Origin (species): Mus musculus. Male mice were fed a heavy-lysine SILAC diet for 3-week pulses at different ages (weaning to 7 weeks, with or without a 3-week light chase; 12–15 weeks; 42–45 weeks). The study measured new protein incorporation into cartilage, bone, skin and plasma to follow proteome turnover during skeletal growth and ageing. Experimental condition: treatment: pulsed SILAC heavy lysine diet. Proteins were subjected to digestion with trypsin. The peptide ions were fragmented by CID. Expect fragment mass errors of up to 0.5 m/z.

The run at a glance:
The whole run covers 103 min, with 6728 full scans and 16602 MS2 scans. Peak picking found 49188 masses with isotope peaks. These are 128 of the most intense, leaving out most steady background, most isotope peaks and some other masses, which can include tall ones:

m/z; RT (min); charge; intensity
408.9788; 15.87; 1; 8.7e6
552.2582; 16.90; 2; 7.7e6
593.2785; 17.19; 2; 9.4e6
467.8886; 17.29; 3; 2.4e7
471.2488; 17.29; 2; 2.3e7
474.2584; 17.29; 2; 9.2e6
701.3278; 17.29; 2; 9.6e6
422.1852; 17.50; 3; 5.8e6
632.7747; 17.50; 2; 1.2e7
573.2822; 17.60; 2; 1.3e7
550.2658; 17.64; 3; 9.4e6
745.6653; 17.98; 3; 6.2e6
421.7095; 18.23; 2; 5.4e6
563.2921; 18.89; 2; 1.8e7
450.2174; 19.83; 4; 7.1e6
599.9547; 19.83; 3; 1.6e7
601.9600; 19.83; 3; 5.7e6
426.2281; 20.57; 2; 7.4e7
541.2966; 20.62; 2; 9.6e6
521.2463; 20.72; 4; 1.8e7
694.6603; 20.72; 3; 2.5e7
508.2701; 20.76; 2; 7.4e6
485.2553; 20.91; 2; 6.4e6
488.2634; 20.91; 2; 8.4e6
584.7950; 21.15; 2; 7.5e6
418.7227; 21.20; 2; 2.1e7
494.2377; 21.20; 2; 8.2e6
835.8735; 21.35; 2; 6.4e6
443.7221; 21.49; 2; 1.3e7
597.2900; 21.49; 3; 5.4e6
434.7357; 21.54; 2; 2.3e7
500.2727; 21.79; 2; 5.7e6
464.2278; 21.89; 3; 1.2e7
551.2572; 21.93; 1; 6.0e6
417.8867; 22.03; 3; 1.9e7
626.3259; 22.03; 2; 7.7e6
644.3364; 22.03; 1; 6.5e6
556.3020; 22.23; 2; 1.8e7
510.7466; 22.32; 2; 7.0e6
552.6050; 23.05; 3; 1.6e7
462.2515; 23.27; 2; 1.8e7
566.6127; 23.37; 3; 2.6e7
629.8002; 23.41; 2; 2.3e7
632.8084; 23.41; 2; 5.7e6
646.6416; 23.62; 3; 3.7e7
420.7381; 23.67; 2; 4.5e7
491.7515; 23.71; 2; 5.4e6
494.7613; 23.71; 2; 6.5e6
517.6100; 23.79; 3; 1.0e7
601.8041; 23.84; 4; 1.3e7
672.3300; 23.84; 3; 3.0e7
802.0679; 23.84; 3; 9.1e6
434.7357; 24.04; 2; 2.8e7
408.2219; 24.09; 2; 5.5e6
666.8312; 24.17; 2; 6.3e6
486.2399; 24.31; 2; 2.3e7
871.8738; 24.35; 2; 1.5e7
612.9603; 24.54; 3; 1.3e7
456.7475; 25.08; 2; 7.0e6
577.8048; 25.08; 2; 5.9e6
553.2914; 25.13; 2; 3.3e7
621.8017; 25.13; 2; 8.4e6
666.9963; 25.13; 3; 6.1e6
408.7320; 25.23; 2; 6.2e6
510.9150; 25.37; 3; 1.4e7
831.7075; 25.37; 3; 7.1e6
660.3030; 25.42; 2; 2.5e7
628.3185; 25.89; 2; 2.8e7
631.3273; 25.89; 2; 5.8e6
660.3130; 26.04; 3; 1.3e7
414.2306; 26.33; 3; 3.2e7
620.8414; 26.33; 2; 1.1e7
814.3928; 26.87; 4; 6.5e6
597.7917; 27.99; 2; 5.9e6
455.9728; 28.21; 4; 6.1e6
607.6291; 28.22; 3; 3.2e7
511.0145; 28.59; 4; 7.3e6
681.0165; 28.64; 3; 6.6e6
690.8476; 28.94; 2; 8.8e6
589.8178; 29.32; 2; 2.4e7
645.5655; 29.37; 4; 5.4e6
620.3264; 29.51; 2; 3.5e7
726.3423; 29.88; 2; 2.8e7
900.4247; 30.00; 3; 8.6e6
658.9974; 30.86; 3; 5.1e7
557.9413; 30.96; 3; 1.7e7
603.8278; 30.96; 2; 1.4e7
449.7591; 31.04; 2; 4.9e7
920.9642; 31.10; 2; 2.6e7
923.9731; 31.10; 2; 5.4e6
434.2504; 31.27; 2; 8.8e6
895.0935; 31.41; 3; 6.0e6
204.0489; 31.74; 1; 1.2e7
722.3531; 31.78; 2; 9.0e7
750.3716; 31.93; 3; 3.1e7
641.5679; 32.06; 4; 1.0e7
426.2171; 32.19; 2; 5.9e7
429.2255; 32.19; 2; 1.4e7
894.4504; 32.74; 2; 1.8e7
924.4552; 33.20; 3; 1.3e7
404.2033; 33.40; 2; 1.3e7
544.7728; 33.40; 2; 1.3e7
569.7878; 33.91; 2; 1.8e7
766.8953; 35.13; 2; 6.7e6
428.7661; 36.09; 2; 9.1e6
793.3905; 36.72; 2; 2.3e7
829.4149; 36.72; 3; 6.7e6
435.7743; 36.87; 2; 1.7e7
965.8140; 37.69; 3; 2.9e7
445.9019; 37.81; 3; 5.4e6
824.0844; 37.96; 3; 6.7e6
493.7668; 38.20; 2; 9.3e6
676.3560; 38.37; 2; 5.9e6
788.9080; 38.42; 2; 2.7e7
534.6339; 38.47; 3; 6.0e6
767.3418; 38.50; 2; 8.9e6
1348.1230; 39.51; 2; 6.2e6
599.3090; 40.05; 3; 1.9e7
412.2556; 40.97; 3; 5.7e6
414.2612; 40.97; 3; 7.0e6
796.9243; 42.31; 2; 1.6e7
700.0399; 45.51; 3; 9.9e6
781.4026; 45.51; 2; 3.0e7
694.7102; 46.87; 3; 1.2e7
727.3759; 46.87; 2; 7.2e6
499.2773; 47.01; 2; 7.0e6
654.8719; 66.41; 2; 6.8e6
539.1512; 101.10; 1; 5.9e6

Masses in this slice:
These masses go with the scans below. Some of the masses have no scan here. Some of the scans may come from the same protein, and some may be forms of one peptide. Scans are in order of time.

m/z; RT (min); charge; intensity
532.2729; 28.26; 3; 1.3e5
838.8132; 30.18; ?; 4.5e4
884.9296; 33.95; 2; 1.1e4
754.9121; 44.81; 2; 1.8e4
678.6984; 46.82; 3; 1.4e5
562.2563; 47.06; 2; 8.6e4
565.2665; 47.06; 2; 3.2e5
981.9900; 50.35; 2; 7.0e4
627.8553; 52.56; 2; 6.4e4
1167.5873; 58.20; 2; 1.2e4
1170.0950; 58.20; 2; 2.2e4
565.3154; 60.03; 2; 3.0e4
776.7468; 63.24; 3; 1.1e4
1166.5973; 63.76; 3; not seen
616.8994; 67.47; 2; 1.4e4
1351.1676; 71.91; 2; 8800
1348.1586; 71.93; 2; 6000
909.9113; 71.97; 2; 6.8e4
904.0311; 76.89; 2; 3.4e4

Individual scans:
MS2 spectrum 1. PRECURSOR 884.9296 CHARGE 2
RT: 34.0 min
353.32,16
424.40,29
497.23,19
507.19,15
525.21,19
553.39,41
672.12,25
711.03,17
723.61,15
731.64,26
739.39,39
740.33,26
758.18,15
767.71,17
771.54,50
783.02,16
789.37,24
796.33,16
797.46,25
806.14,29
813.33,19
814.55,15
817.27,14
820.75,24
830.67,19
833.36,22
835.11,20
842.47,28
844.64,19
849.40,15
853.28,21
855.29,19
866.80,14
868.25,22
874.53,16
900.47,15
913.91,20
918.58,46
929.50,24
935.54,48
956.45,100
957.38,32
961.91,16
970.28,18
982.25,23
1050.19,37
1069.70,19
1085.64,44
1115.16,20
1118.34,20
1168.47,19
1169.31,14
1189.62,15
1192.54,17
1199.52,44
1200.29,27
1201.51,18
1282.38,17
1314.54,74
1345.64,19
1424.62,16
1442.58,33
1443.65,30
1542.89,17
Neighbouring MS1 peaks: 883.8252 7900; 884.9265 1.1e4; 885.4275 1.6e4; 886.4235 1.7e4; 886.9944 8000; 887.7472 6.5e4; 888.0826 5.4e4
Match: VQVQDNEGC[Carbamidomethyl]SVEATVK[Label:13C(6)]
Estimated probability: 99%
Next best: none close
From: Filamin-A (Flna, Q8BTM8)
Labelled peaks: 956.45 -> y9, 1314.54 -> y12, 771.54 -> y14^2+, 1085.64 -> y10, 1199.52 -> y11, 553.39 -> y5, 739.39 -> y7, 1442.58 -> y13, 957.38 -> y9 M+1, 1443.65 -> y13 M+1, 424.40 -> y4, 853.28 -> b8-NH3, 1345.64 -> b12, 813.33 -> b7, 353.32 -> y3, 1424.62 -> y13-H2O, 796.33 -> b7-NH3

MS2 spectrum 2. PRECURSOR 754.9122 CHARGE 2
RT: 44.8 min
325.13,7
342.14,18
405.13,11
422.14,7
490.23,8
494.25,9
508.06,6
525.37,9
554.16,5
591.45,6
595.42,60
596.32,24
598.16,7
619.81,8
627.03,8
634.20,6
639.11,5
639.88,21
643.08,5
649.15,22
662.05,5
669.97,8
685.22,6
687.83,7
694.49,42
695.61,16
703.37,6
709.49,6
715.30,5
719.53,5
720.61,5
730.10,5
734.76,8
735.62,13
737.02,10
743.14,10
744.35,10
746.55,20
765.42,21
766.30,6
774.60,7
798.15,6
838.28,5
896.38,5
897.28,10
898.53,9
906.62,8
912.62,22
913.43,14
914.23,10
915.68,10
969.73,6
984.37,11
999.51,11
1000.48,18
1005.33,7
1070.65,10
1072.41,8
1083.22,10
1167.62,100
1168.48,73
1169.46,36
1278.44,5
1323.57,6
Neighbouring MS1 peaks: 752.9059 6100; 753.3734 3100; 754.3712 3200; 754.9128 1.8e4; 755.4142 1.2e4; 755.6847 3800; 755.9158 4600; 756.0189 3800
Match: VNQPASFAVSLNGAK[Label:13C(6)]
Estimated probability: 99%
Next best: none close
From: Filamin-A (Flna, Q8BTM8)
Labelled peaks: 1167.62 -> y12, 1168.48 -> y12 M+1, 595.42 -> y6, 694.49 -> y7, 596.32 -> y6 M+1, 912.62 -> y9, 765.42 -> y8, 342.14 -> b3, 695.61 -> y7 M+1, 913.43 -> y9 M+1, 999.51 -> y10, 984.37 -> b10-NH3, 1070.65 -> y11, 490.23 -> y5-H2O, 325.13 -> b3-NH3, 422.14 -> b4-NH3, 766.30 -> y8 M+1, 896.38 -> b9-H2O

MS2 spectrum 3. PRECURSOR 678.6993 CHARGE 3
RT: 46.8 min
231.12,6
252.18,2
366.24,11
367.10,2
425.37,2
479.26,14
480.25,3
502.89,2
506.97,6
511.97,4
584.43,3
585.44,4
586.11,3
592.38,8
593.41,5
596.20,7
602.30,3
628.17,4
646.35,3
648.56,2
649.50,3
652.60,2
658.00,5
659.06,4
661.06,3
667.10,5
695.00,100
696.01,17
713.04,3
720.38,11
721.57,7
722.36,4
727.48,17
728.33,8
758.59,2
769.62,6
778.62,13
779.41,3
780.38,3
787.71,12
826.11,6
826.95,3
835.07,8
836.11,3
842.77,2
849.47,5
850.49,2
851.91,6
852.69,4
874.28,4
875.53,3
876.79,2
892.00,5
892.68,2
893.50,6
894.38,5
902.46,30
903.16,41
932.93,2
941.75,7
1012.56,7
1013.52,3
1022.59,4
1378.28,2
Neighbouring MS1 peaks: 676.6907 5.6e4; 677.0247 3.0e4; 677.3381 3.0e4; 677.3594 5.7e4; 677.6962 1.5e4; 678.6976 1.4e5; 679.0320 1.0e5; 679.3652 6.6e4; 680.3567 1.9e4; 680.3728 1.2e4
Match: TETEGQK[Label:13C(6)]LEYEQLLNVK[Label:13C(6)]
Estimated probability: 99%
Next best: none close
From: Keratin, type I cytoskeletal 25 (Krt25, Q8VCW2) (or a close relative)
Labelled peaks: 695.00 -> y11^2+, 902.46 -> y15^2+, 479.26 -> y4, 778.62 -> b13^2+ or y13-H2O^2+, 787.71 -> y13^2+, 366.24 -> y3, 720.38 -> y6, 592.38 -> y5, 835.07 -> b14^2+, 1012.56 -> y8, 893.50 -> b8, 231.12 -> b2, 851.91 -> y14^2+, 849.47 -> y7, 658.00 -> b11^2+, 892.00 -> b15^2+, 511.97 -> b9^2+, 1022.59 -> b9, 780.38 -> b7, 646.35 -> b6, 480.25 -> y4 M+1, 1013.52 -> y8 M+1, 252.18 -> y2, 850.49 -> y7 M+1, 425.37 -> y7^2+, 367.10 -> y3 M+1

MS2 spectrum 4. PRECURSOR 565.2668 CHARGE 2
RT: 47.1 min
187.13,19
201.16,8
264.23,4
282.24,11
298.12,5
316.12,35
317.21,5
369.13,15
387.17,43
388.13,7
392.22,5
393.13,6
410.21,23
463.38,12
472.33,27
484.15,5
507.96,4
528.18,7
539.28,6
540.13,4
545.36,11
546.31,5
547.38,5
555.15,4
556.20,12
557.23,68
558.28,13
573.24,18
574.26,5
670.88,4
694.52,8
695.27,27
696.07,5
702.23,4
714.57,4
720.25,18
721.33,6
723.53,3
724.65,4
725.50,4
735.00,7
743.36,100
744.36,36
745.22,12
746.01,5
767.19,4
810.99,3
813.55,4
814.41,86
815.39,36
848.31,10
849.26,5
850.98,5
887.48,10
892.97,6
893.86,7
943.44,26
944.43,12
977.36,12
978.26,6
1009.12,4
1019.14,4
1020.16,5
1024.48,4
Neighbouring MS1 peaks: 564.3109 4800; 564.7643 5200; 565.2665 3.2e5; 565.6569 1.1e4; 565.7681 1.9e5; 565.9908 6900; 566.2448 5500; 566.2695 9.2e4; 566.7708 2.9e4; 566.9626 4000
Match: DAEAWFQEK[Label:13C(6)]
Estimated probability: 99%
Next best: none close
From: Keratin, type I cytoskeletal 25 (Krt25, Q8VCW2) (or a close relative)
Labelled peaks: 743.36 -> y5, 814.41 -> y6, 557.23 -> y4, 387.17 -> b4, 815.39 -> y6 M+1, 744.36 -> y5 M+1, 316.12 -> b3, 472.33 -> y7^2+, 943.44 -> y7, 410.21 -> y3, 187.13 -> b2, 573.24 -> b5, 720.25 -> b6, 369.13 -> b4-H2O, 558.28 -> y4 M+1, 944.43 -> y7 M+1, 463.38 -> y7-H2O^2+, 556.20 -> parent-H2O^2+, 977.36 -> b8, 282.24 -> y2, 848.31 -> b7, 388.13 -> b4 M+1, 539.28 -> y4-H2O, 721.33 -> b6 M+1, 393.13 -> y3-NH3, 978.26 -> b8 M+1, 574.26 -> b5 M+1, 392.22 -> y3-H2O, 298.12 -> b3-H2O, 849.26 -> b7 M+1, 555.15 -> b5-H2O, 702.23 -> b6-H2O, 264.23 -> y2-H2O

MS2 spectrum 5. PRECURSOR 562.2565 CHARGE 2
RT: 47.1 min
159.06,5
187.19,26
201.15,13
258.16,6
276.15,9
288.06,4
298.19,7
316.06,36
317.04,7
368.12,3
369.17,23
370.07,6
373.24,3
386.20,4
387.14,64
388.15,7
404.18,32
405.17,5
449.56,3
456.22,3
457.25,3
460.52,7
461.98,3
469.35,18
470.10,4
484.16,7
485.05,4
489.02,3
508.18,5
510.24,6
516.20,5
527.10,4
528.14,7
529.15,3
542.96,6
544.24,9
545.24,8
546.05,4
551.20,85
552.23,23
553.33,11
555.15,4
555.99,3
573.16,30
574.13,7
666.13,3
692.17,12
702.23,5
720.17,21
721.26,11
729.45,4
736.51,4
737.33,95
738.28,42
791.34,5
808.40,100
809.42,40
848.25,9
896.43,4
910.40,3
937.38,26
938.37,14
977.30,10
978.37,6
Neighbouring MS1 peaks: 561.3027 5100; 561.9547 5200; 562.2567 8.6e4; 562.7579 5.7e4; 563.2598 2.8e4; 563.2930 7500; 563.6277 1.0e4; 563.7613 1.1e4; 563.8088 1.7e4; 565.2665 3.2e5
Against scan 4, this peptide measures about 6.02 Da lighter. The peaks in common include scan 4's b2, b3, b4, b5, b6, b7 and b8. Moved by the same mass: scan 4's y2 to 276.15, y3 to 404.18, y4 to 551.20, y5 to 737.33, y6 to 808.40.
Match: DAEAWFQEK
Estimated probability: 99%
Next best: none close
From: Keratin, type I cytoskeletal 25 (Krt25, Q8VCW2) (or a close relative)
Labelled peaks: 808.40 -> y6, 737.33 -> y5, 551.20 -> y4, 387.14 -> b4, 738.28 -> y5 M+1, 809.42 -> y6 M+1, 316.06 -> b3, 404.18 -> y3, 573.16 -> b5, 937.38 -> y7, 187.19 -> b2, 552.23 -> y4 M+1, 369.17 -> y5^2+ or b4-H2O, 720.17 -> b6, 469.35 -> y7^2+, 938.37 -> y7 M+1, 721.26 -> b6 M+1, 977.30 -> b8, 848.25 -> b7, 276.15 -> y2, 574.13 -> b5 M+1, 298.19 -> b3-H2O, 388.15 -> b4 M+1, 258.16 -> y2-H2O, 978.37 -> b8 M+1, 702.23 -> b6-H2O, 791.34 -> y6-NH3, 405.17 -> y3 M+1, 386.20 -> y3-H2O, 555.15 -> b5-H2O, 288.06 -> a3

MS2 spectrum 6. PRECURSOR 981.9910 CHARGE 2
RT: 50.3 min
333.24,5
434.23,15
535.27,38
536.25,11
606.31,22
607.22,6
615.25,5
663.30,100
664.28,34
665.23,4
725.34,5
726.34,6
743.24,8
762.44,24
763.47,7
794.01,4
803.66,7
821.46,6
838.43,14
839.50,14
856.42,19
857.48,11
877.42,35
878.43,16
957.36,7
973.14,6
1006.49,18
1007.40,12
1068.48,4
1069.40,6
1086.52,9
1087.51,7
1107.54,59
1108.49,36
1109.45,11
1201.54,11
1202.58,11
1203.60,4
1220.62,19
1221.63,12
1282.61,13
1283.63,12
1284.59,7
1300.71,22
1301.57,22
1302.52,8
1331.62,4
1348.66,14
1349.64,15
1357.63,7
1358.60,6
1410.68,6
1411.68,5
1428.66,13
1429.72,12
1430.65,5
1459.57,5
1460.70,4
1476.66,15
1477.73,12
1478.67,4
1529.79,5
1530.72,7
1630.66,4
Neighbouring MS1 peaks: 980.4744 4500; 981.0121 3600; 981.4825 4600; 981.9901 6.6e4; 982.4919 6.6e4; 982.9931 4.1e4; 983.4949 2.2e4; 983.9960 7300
Match: SASLQQQITEDVGATTSAR
Estimated probability: 99%
Next best: none close
From: Keratin, type I cytoskeletal 25 (Krt25, Q8VCW2) (or a close relative)
Labelled peaks: 663.30 -> y7, 1107.54 -> y11, 535.27 -> y5, 1108.49 -> y11 M+1, 877.42 -> y9, 664.28 -> y7 M+1, 762.44 -> y8, 606.31 -> y6, 1300.71 -> b12, 1301.57 -> b12 M+1, 1220.62 -> y12, 856.42 -> b8, 1006.49 -> y10, 878.43 -> y9 M+1, 1476.66 -> y14, 434.23 -> y4, 839.50 -> b8-NH3, 838.43 -> b8-H2O, 1348.66 -> y13, 1282.61 -> b12-H2O, 1428.66 -> b14, 1221.63 -> y12 M+1, 1007.40 -> y10 M+1, 1429.72 -> b14 M+1, 1477.73 -> y14 M+1, 1201.54 -> b11, 857.48 -> b8 M+1, 536.25 -> y5 M+1, 1086.52 -> b10, 743.24 -> b7, 763.47 -> y8 M+1, 957.36 -> b9, 1087.51 -> b10 M+1, 1357.63 -> b13, 1069.40 -> b10-NH3, 973.14 -> parent-H2O^2+, 1410.68 -> b14-H2O, 607.22 -> y6 M+1, 1358.60 -> b13 M+1, 726.34 -> b7-NH3, 725.34 -> b7-H2O, 333.24 -> y3, 1529.79 -> b15, 615.25 -> b6, 1331.62 -> y13-NH3, 1068.48 -> b10-H2O, 1630.66 -> b16, 794.01 -> y15-H2O^2+

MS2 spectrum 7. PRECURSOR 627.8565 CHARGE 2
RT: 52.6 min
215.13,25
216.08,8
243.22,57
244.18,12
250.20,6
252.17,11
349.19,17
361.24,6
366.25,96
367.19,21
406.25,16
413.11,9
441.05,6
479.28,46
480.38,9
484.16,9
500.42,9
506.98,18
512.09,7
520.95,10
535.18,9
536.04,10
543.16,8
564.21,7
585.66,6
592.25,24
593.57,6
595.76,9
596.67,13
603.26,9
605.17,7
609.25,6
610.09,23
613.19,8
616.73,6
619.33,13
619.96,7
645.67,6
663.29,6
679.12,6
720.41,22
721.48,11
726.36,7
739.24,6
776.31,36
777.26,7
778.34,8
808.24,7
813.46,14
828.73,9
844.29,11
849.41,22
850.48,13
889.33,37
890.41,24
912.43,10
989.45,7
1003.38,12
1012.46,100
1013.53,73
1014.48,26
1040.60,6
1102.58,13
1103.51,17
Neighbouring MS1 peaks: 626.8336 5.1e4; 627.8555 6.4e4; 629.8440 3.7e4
Relative to scan 3, this peptide measures about 779.38 Da lighter. The peaks in common include scan 3's y2, y3, y4, y5, y6, y7 and y8. Moved by the same mass: that scan's b9 to 243.22 (b2 here).
Match: LEYEQLLNVK[Label:13C(6)]
Estimated probability: 99%
Next best: none close
From: Keratin, type I cytoskeletal 25 (Krt25, Q8VCW2) (or a close relative)
Labelled peaks: 1012.46 -> y8, 366.25 -> y3, 1013.53 -> y8 M+1, 243.22 -> b2, 479.28 -> y4, 889.33 -> b7, 776.31 -> b6, 215.13 -> a2, 592.25 -> y5, 890.41 -> b7 M+1, 849.41 -> y7, 720.41 -> y6, 367.19 -> y3 M+1, 506.98 -> y8^2+, 349.19 -> y3-NH3, 406.25 -> b3, 850.48 -> y7 M+1, 1102.58 -> b9, 1003.38 -> b8, 252.17 -> y2, 721.48 -> y6 M+1, 480.38 -> y4 M+1, 535.18 -> b4, 777.26 -> b6 M+1, 663.29 -> b5

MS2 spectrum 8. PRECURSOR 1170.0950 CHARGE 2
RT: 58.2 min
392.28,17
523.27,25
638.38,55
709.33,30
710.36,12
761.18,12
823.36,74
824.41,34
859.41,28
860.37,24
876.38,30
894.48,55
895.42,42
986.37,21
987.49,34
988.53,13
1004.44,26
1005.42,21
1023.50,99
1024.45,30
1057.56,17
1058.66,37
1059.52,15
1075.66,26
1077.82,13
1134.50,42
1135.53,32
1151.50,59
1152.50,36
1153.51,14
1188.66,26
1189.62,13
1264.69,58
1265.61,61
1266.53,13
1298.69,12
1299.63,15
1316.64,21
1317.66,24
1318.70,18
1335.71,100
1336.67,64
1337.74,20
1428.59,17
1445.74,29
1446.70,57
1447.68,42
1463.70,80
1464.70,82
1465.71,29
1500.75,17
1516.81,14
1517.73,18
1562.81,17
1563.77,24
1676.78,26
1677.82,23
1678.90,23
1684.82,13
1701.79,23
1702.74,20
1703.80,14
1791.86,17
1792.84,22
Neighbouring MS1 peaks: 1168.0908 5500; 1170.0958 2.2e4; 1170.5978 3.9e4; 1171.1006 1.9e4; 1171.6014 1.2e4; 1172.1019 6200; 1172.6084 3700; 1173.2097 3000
Match: LASYLDNVQALQEANADLEQK[Label:13C(6)]
Estimated probability: 99%
Next best: none close
From: Keratin, type I cytoskeletal 25 (Krt25, Q8VCW2) (or a close relative)
Labelled peaks: 1335.71 -> y12, 1023.50 -> y9, 1464.70 -> y13 M+1, 1463.70 -> y13, 823.36 -> y7, 1336.67 -> y12 M+1, 1151.50 -> y10, 1264.69 -> y11, 1446.70 -> y13-NH3, 894.48 -> y8, 638.38 -> y5, 1134.50 -> y10-NH3, 1447.68 -> y13-NH3 M+1, 1152.50 -> y10 M+1, 824.41 -> y7 M+1, 987.49 -> b9-NH3, 1135.53 -> y10-NH3 M+1, 709.33 -> y6, 1024.45 -> y9 M+1, 876.38 -> b8, 1445.74 -> b13, 859.41 -> b8-NH3, 1075.66 -> b10, 1188.66 -> b11, 1004.44 -> b9, 1676.78 -> y15, 523.27 -> y4, 1317.66 -> y12-H2O, 1677.82 -> y15 M+1, 1701.79 -> b16, 1792.84 -> y16 M+1, 1316.64 -> b12, 1005.42 -> b9 M+1, 986.37 -> b9-H2O, 1702.74 -> b16 M+1, 1791.86 -> y16, 1057.56 -> b10-H2O, 392.28 -> y3-H2O, 1562.81 -> y14, 1299.63 -> b12-NH3, 1516.81 -> b14, 1189.62 -> b11 M+1, 1684.82 -> b16-NH3, 988.53 -> b9-NH3 M+1, 1298.69 -> b12-H2O, 710.36 -> y6 M+1

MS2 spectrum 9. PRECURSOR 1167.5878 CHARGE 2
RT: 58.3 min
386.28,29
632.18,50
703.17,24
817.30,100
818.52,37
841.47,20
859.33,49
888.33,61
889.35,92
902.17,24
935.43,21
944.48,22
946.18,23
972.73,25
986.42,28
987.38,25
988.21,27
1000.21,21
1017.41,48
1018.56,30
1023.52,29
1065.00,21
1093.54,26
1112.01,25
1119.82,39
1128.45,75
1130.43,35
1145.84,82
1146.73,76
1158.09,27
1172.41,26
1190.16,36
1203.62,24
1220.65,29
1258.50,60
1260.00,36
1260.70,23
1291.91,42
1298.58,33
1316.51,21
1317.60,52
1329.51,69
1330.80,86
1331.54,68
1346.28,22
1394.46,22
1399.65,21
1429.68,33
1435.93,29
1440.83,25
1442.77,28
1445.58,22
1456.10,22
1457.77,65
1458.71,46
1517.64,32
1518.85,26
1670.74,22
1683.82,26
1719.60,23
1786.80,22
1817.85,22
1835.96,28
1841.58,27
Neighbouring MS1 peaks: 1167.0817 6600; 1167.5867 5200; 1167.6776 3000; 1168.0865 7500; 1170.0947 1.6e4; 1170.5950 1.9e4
Match: LASYLDNVQALQEANADLEQK selected as M+1
Estimated probability: 98%
Next best: none close
From: Keratin, type I cytoskeletal 25 (Krt25, Q8VCW2) (or a close relative)
Labelled peaks: 817.30 -> y7, 1128.45 -> y10-NH3, 1329.51 -> y12, 1457.77 -> y13, 888.33 -> y8, 1258.50 -> y11, 632.18 -> y5, 859.33 -> b8-NH3, 1017.41 -> y9, 1458.71 -> y13 M+1, 1298.58 -> b12-H2O, 1018.56 -> y9 M+1, 986.42 -> b9-H2O, 1158.09 -> parent-H2O^2+, 1683.82 -> b16-H2O, 703.17 -> y6, 1445.58 -> b13, 1670.74 -> y15, 1316.51 -> b12

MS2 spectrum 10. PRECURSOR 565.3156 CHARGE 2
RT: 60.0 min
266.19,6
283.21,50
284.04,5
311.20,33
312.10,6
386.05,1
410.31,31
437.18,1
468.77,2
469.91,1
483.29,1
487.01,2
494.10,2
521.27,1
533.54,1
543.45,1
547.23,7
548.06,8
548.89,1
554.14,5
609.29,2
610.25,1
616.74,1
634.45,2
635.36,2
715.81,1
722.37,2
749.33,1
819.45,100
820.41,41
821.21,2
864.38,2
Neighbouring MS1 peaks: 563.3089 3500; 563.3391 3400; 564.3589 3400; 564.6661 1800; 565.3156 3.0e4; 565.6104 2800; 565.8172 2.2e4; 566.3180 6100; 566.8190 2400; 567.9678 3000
Match: YFPIIDDLK[Label:13C(6)]
Estimated probability: 99%
Next best: none close
From: Keratin, type I cytoskeletal 25 (Krt25, Q8VCW2) (or a close relative)
Labelled peaks: 819.45 -> y7, 283.21 -> a2, 820.41 -> y7 M+1, 311.20 -> b2, 410.31 -> y7^2+, 266.19 -> y2, 722.37 -> y6, 864.38 -> b7, 521.27 -> b4, 749.33 -> b6

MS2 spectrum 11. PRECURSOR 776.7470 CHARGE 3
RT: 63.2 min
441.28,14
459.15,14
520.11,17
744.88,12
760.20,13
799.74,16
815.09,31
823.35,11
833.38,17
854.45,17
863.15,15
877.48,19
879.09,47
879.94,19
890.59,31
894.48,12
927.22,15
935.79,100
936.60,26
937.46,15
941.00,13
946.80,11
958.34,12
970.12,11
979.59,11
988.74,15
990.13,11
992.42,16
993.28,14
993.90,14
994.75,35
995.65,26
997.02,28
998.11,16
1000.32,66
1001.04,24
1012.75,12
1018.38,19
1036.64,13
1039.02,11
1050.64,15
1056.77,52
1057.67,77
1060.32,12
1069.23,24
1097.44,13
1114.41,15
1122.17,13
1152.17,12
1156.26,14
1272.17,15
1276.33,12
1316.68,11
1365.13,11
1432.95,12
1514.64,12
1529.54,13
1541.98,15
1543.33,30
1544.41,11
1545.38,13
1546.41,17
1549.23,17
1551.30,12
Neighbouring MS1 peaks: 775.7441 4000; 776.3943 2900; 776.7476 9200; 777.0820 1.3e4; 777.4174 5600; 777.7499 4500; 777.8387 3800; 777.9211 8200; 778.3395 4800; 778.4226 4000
Match: TDLEIQYETLSEELTYLK[Label:13C(6)]K[Label:13C(6)]
Estimated probability: 99%
Next best: none close
From: Keratin, type I cytoskeletal 25 (Krt25, Q8VCW2) (or a close relative)
Labelled peaks: 935.79 -> y15^2+, 1000.32 -> y16^2+, 1056.77 -> y17^2+, 879.09 -> y14^2+, 815.09 -> y13^2+, 833.38 -> b14^2+, 992.42 -> b8, 1114.41 -> y18^2+, 459.15 -> b4, 441.28 -> b4-H2O

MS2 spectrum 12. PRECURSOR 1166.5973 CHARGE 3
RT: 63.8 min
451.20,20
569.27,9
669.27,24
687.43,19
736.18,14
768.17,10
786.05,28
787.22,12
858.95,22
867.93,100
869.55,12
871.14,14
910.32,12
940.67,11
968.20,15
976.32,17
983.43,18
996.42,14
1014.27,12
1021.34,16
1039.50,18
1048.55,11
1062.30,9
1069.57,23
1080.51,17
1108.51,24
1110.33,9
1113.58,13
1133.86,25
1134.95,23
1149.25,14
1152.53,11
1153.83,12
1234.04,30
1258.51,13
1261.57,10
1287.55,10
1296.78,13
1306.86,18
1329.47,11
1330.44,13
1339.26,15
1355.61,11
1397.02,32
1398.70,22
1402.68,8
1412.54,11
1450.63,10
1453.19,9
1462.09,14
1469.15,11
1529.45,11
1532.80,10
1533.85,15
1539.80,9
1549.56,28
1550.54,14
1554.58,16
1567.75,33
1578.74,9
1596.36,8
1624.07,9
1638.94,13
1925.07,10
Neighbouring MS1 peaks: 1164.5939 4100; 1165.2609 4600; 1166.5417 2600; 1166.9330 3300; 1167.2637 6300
Match: EEGPYEVEVTYDGVPVPGSPFPLEAVAPTK[Label:13C(6)]PSK[Label:13C(6)]
Estimated probability: 90%
Next best: none close
From: Filamin-A (Flna, Q8BTM8)
Labelled peaks: 867.93 -> y17^2+, 1567.75 -> b14, 1397.02 -> y13, 1234.04 -> y24^2+, 1039.50 -> y10, 1462.09 -> y28^2+, 1330.44 -> b25^2+, 1296.78 -> b11, 1152.53 -> y11, 1450.63 -> b13-H2O

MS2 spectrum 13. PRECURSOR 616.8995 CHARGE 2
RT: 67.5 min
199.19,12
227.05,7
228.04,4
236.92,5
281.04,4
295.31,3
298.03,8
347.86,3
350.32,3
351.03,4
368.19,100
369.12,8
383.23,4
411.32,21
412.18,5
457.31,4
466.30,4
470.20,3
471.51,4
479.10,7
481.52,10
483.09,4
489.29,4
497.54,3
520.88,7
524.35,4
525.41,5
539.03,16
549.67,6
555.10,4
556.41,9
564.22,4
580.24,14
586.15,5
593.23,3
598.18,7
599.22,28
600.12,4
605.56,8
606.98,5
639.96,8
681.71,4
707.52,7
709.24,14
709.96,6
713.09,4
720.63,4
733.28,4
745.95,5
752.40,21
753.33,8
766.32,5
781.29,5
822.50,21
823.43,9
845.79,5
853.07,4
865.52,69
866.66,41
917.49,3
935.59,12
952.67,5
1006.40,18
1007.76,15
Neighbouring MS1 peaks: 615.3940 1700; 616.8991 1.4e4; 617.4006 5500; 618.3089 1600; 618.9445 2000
Match: LIALLEVLSQK[Label:13C(6)]
Estimated probability: 99%
Next best: none close
From: Filamin-A (Flna, Q8BTM8) (or a close relative)
Labelled peaks: 368.19 -> y3, 865.52 -> b8, 866.66 -> b8 M+1, 822.50 -> y7, 411.32 -> b4, 752.40 -> b7, 1006.40 -> y9, 580.24 -> y5, 709.24 -> y6, 199.19 -> a2, 935.59 -> y8, 481.52 -> y4, 823.43 -> y7 M+1, 753.33 -> b7 M+1, 369.12 -> y3 M+1, 298.03 -> b3, 227.05 -> b2, 952.67 -> b9, 412.18 -> b4 M+1, 383.23 -> a4, 524.35 -> b5, 351.03 -> y3-NH3, 281.04 -> y2, 917.49 -> y8-H2O

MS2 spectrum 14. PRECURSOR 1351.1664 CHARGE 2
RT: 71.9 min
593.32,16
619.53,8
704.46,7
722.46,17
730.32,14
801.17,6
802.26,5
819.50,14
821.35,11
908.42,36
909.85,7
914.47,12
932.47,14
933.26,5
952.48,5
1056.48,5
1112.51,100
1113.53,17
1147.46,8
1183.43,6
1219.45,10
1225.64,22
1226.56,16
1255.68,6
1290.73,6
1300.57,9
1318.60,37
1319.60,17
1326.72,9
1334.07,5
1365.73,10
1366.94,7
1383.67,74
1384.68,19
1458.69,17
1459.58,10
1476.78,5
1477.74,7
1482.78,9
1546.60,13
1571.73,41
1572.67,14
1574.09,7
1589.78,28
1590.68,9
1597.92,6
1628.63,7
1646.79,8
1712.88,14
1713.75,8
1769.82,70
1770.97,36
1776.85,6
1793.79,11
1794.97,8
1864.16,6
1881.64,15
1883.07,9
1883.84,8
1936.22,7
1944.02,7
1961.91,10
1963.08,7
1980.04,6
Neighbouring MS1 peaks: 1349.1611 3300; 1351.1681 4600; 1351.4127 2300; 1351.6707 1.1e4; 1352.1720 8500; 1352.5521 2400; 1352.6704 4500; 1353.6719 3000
Match: SADFVVEAIGDDVGTLGFSVEGPSQAK[Label:13C(6)]
Estimated probability: 99%
Next best: none close
From: Filamin-A (Flna, Q8BTM8)
Labelled peaks: 1112.51 -> y11, 1383.67 -> y14, 1769.82 -> y18, 1571.73 -> b16-H2O, 1318.60 -> b13, 1770.97 -> y18 M+1, 908.42 -> y9, 1589.78 -> b16, 1225.64 -> y12, 1384.68 -> y14 M+1, 1458.69 -> b15-H2O, 722.46 -> y7, 1113.53 -> y11 M+1, 1319.60 -> b13 M+1, 1226.56 -> y12 M+1, 593.32 -> y6, 819.50 -> b8, 730.32 -> b7-H2O, 1712.88 -> y17, 932.47 -> b9, 1572.67 -> b16-H2O M+1, 914.47 -> b9-H2O, 821.35 -> y8, 1793.79 -> b18, 1961.91 -> b20-H2O, 1365.73 -> y14-H2O, 1459.58 -> b15-H2O M+1, 1219.45 -> b12, 1326.72 -> y13, 1590.68 -> b16 M+1, 1482.78 -> y15, 1883.07 -> y19, 1300.57 -> b13-H2O, 1794.97 -> b18 M+1, 1713.75 -> y17 M+1, 1646.79 -> b17, 1628.63 -> b17-H2O, 1963.08 -> b20-H2O M+1, 704.46 -> y7-H2O, 1597.92 -> y16, 1776.85 -> b18-NH3, 1980.04 -> b20, 1476.78 -> b15

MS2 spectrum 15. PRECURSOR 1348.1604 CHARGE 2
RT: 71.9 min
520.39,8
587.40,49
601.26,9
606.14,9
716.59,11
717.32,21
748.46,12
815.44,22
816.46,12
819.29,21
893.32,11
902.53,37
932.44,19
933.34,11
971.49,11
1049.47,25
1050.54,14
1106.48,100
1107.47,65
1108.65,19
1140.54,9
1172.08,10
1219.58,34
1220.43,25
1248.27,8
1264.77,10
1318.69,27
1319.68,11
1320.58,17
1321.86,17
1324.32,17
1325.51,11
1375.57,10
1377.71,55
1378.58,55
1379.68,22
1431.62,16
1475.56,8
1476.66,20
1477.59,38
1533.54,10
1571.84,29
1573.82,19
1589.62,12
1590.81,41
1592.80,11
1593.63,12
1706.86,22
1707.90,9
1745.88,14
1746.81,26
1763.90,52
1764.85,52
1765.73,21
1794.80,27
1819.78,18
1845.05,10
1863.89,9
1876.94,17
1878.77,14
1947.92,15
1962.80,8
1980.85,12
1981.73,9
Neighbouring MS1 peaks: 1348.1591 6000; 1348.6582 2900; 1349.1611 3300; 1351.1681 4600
Against scan 14, the neutral mass is about 6.01 Da lighter. Recurring here: that scan's b8, b9, b13 and b16. Moved by the same mass: scan 14's y6 to 587.40, y7 to 716.59, y8 to 815.44, y9 to 902.53, y11 to 1106.48.
Match: SADFVVEAIGDDVGTLGFSVEGPSQAK
Estimated probability: 99%
Next best: none close
From: Filamin-A (Flna, Q8BTM8)
Labelled peaks: 1106.48 -> y11, 1107.47 -> y11 M+1, 1377.71 -> y14, 1378.58 -> y14 M+1, 1764.85 -> y18 M+1, 1763.90 -> y18, 587.40 -> y6, 902.53 -> y9, 1219.58 -> b12 or y12, 1571.84 -> b16-H2O, 1318.69 -> b13, 1746.81 -> y18-NH3, 1049.47 -> y10, 815.44 -> y8, 1706.86 -> y17, 819.29 -> b8, 1476.66 -> b15 or y15, 932.44 -> b9, 1573.82 -> y16-H2O, 1320.58 -> y13, 1876.94 -> y19, 1947.92 -> y20, 1745.88 -> y18-H2O, 1050.54 -> y10 M+1, 1589.62 -> b16, 816.46 -> y8 M+1, 748.46 -> b7, 933.34 -> b9 M+1, 971.49 -> b10-H2O, 716.59 -> y7, 1319.68 -> b13 M+1, 1375.57 -> b14, 1707.90 -> y17 M+1, 601.26 -> b6-H2O, 520.39 -> b5

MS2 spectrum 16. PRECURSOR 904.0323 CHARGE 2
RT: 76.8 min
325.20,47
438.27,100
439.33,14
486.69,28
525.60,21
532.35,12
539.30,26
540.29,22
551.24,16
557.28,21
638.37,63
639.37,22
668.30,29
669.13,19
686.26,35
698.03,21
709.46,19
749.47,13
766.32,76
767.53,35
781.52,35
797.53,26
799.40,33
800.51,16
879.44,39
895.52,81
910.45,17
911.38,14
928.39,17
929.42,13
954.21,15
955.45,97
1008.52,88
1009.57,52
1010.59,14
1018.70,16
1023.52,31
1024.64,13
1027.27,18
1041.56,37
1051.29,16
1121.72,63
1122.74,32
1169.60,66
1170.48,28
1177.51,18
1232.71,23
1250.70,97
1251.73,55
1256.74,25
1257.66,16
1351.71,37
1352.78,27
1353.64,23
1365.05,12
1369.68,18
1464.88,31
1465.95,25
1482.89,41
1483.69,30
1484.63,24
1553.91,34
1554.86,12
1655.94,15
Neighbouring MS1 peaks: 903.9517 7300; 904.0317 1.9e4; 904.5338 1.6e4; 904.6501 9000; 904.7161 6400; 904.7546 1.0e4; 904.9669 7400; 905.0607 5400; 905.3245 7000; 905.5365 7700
Match: TLQTLEIELQSLLATK[Label:13C(6)]
Estimated probability: 99%
Next best: none close
From: Keratin, type I cytoskeletal 25 (Krt25, Q8VCW2) (or a close relative)
Labelled peaks: 438.27 -> y4, 1250.70 -> y11, 1008.52 -> y9, 766.32 -> y7, 1169.60 -> b10, 1121.72 -> y10, 638.37 -> y6, 1251.73 -> y11 M+1, 1009.57 -> y9 M+1, 325.20 -> y3, 1482.89 -> b13, 879.44 -> y8, 1041.56 -> b9, 1351.71 -> b12-H2O, 781.52 -> b7-H2O, 686.26 -> b6, 1553.91 -> b14, 799.40 -> b7, 1122.74 -> y10 M+1, 1023.52 -> b9-H2O, 1464.88 -> y13, 1483.69 -> b13 M+1, 668.30 -> b6-H2O, 1170.48 -> b10 M+1, 1352.78 -> b12-H2O M+1, 539.30 -> b5-H2O, 1256.74 -> b11, 1465.95 -> y13 M+1, 1232.71 -> y11-H2O, 639.37 -> y6 M+1, 557.28 -> b5, 1369.68 -> b12, 910.45 -> b8-H2O, 928.39 -> b8, 800.51 -> b7 M+1, 551.24 -> y5, 1257.66 -> b11 M+1, 439.33 -> y4 M+1, 1024.64 -> b9-H2O M+1, 749.47 -> y7-NH3, 1554.86 -> b14 M+1

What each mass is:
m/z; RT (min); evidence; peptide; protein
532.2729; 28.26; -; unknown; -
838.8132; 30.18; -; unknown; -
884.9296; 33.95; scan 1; VQVQDNEGC[Carbamidomethyl]SVEATVK[Label:13C(6)]; Flna
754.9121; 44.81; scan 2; VNQPASFAVSLNGAK[Label:13C(6)]; Flna
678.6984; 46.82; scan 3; TETEGQK[Label:13C(6)]LEYEQLLNVK[Label:13C(6)]; Krt25 (or a close relative)
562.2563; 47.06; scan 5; DAEAWFQEK; Krt25 (or a close relative)
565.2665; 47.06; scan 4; DAEAWFQEK[Label:13C(6)]; Krt25 (or a close relative)
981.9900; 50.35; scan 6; SASLQQQITEDVGATTSAR; Krt25 (or a close relative)
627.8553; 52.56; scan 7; LEYEQLLNVK[Label:13C(6)]; Krt25 (or a close relative)
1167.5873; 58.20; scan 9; LASYLDNVQALQEANADLEQK selected as M+1; Krt25 (or a close relative)
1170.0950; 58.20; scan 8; LASYLDNVQALQEANADLEQK[Label:13C(6)]; Krt25 (or a close relative)
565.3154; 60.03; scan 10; YFPIIDDLK[Label:13C(6)]; Krt25 (or a close relative)
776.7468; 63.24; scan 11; TDLEIQYETLSEELTYLK[Label:13C(6)]K[Label:13C(6)]; Krt25 (or a close relative)
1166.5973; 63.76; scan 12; EEGPYEVEVTYDGVPVPGSPFPLEAVAPTK[Label:13C(6)]PSK[Label:13C(6)]; Flna
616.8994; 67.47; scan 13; LIALLEVLSQK[Label:13C(6)]; Flna (or a close relative)
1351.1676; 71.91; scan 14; SADFVVEAIGDDVGTLGFSVEGPSQAK[Label:13C(6)]; Flna
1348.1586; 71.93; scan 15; SADFVVEAIGDDVGTLGFSVEGPSQAK; Flna
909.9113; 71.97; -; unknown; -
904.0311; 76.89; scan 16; TLQTLEIELQSLLATK[Label:13C(6)]; Krt25 (or a close relative)

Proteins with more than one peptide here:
- Scans 1, 2, 12, 13, 14 and 15: 5 peptides of Filamin-A (Flna, Q8BTM8). These scans cover residues 77-87, 594-620, 709-724, 1037-1069 and 2347-2361 of its 2647 residues. 1 of the peptides could also come from a close relative.
- Scans 3, 4, 5, 6, 7, 8, 9, 10, 11 and 16: 8 peptides of Keratin, type I cytoskeletal 25 (Krt25, Q8VCW2). These scans cover residues 86-106, 129-137, 197-215, 265-292, 301-316 and 353-369 of its 446 residues. 3 of the peptides could also come from a close relative.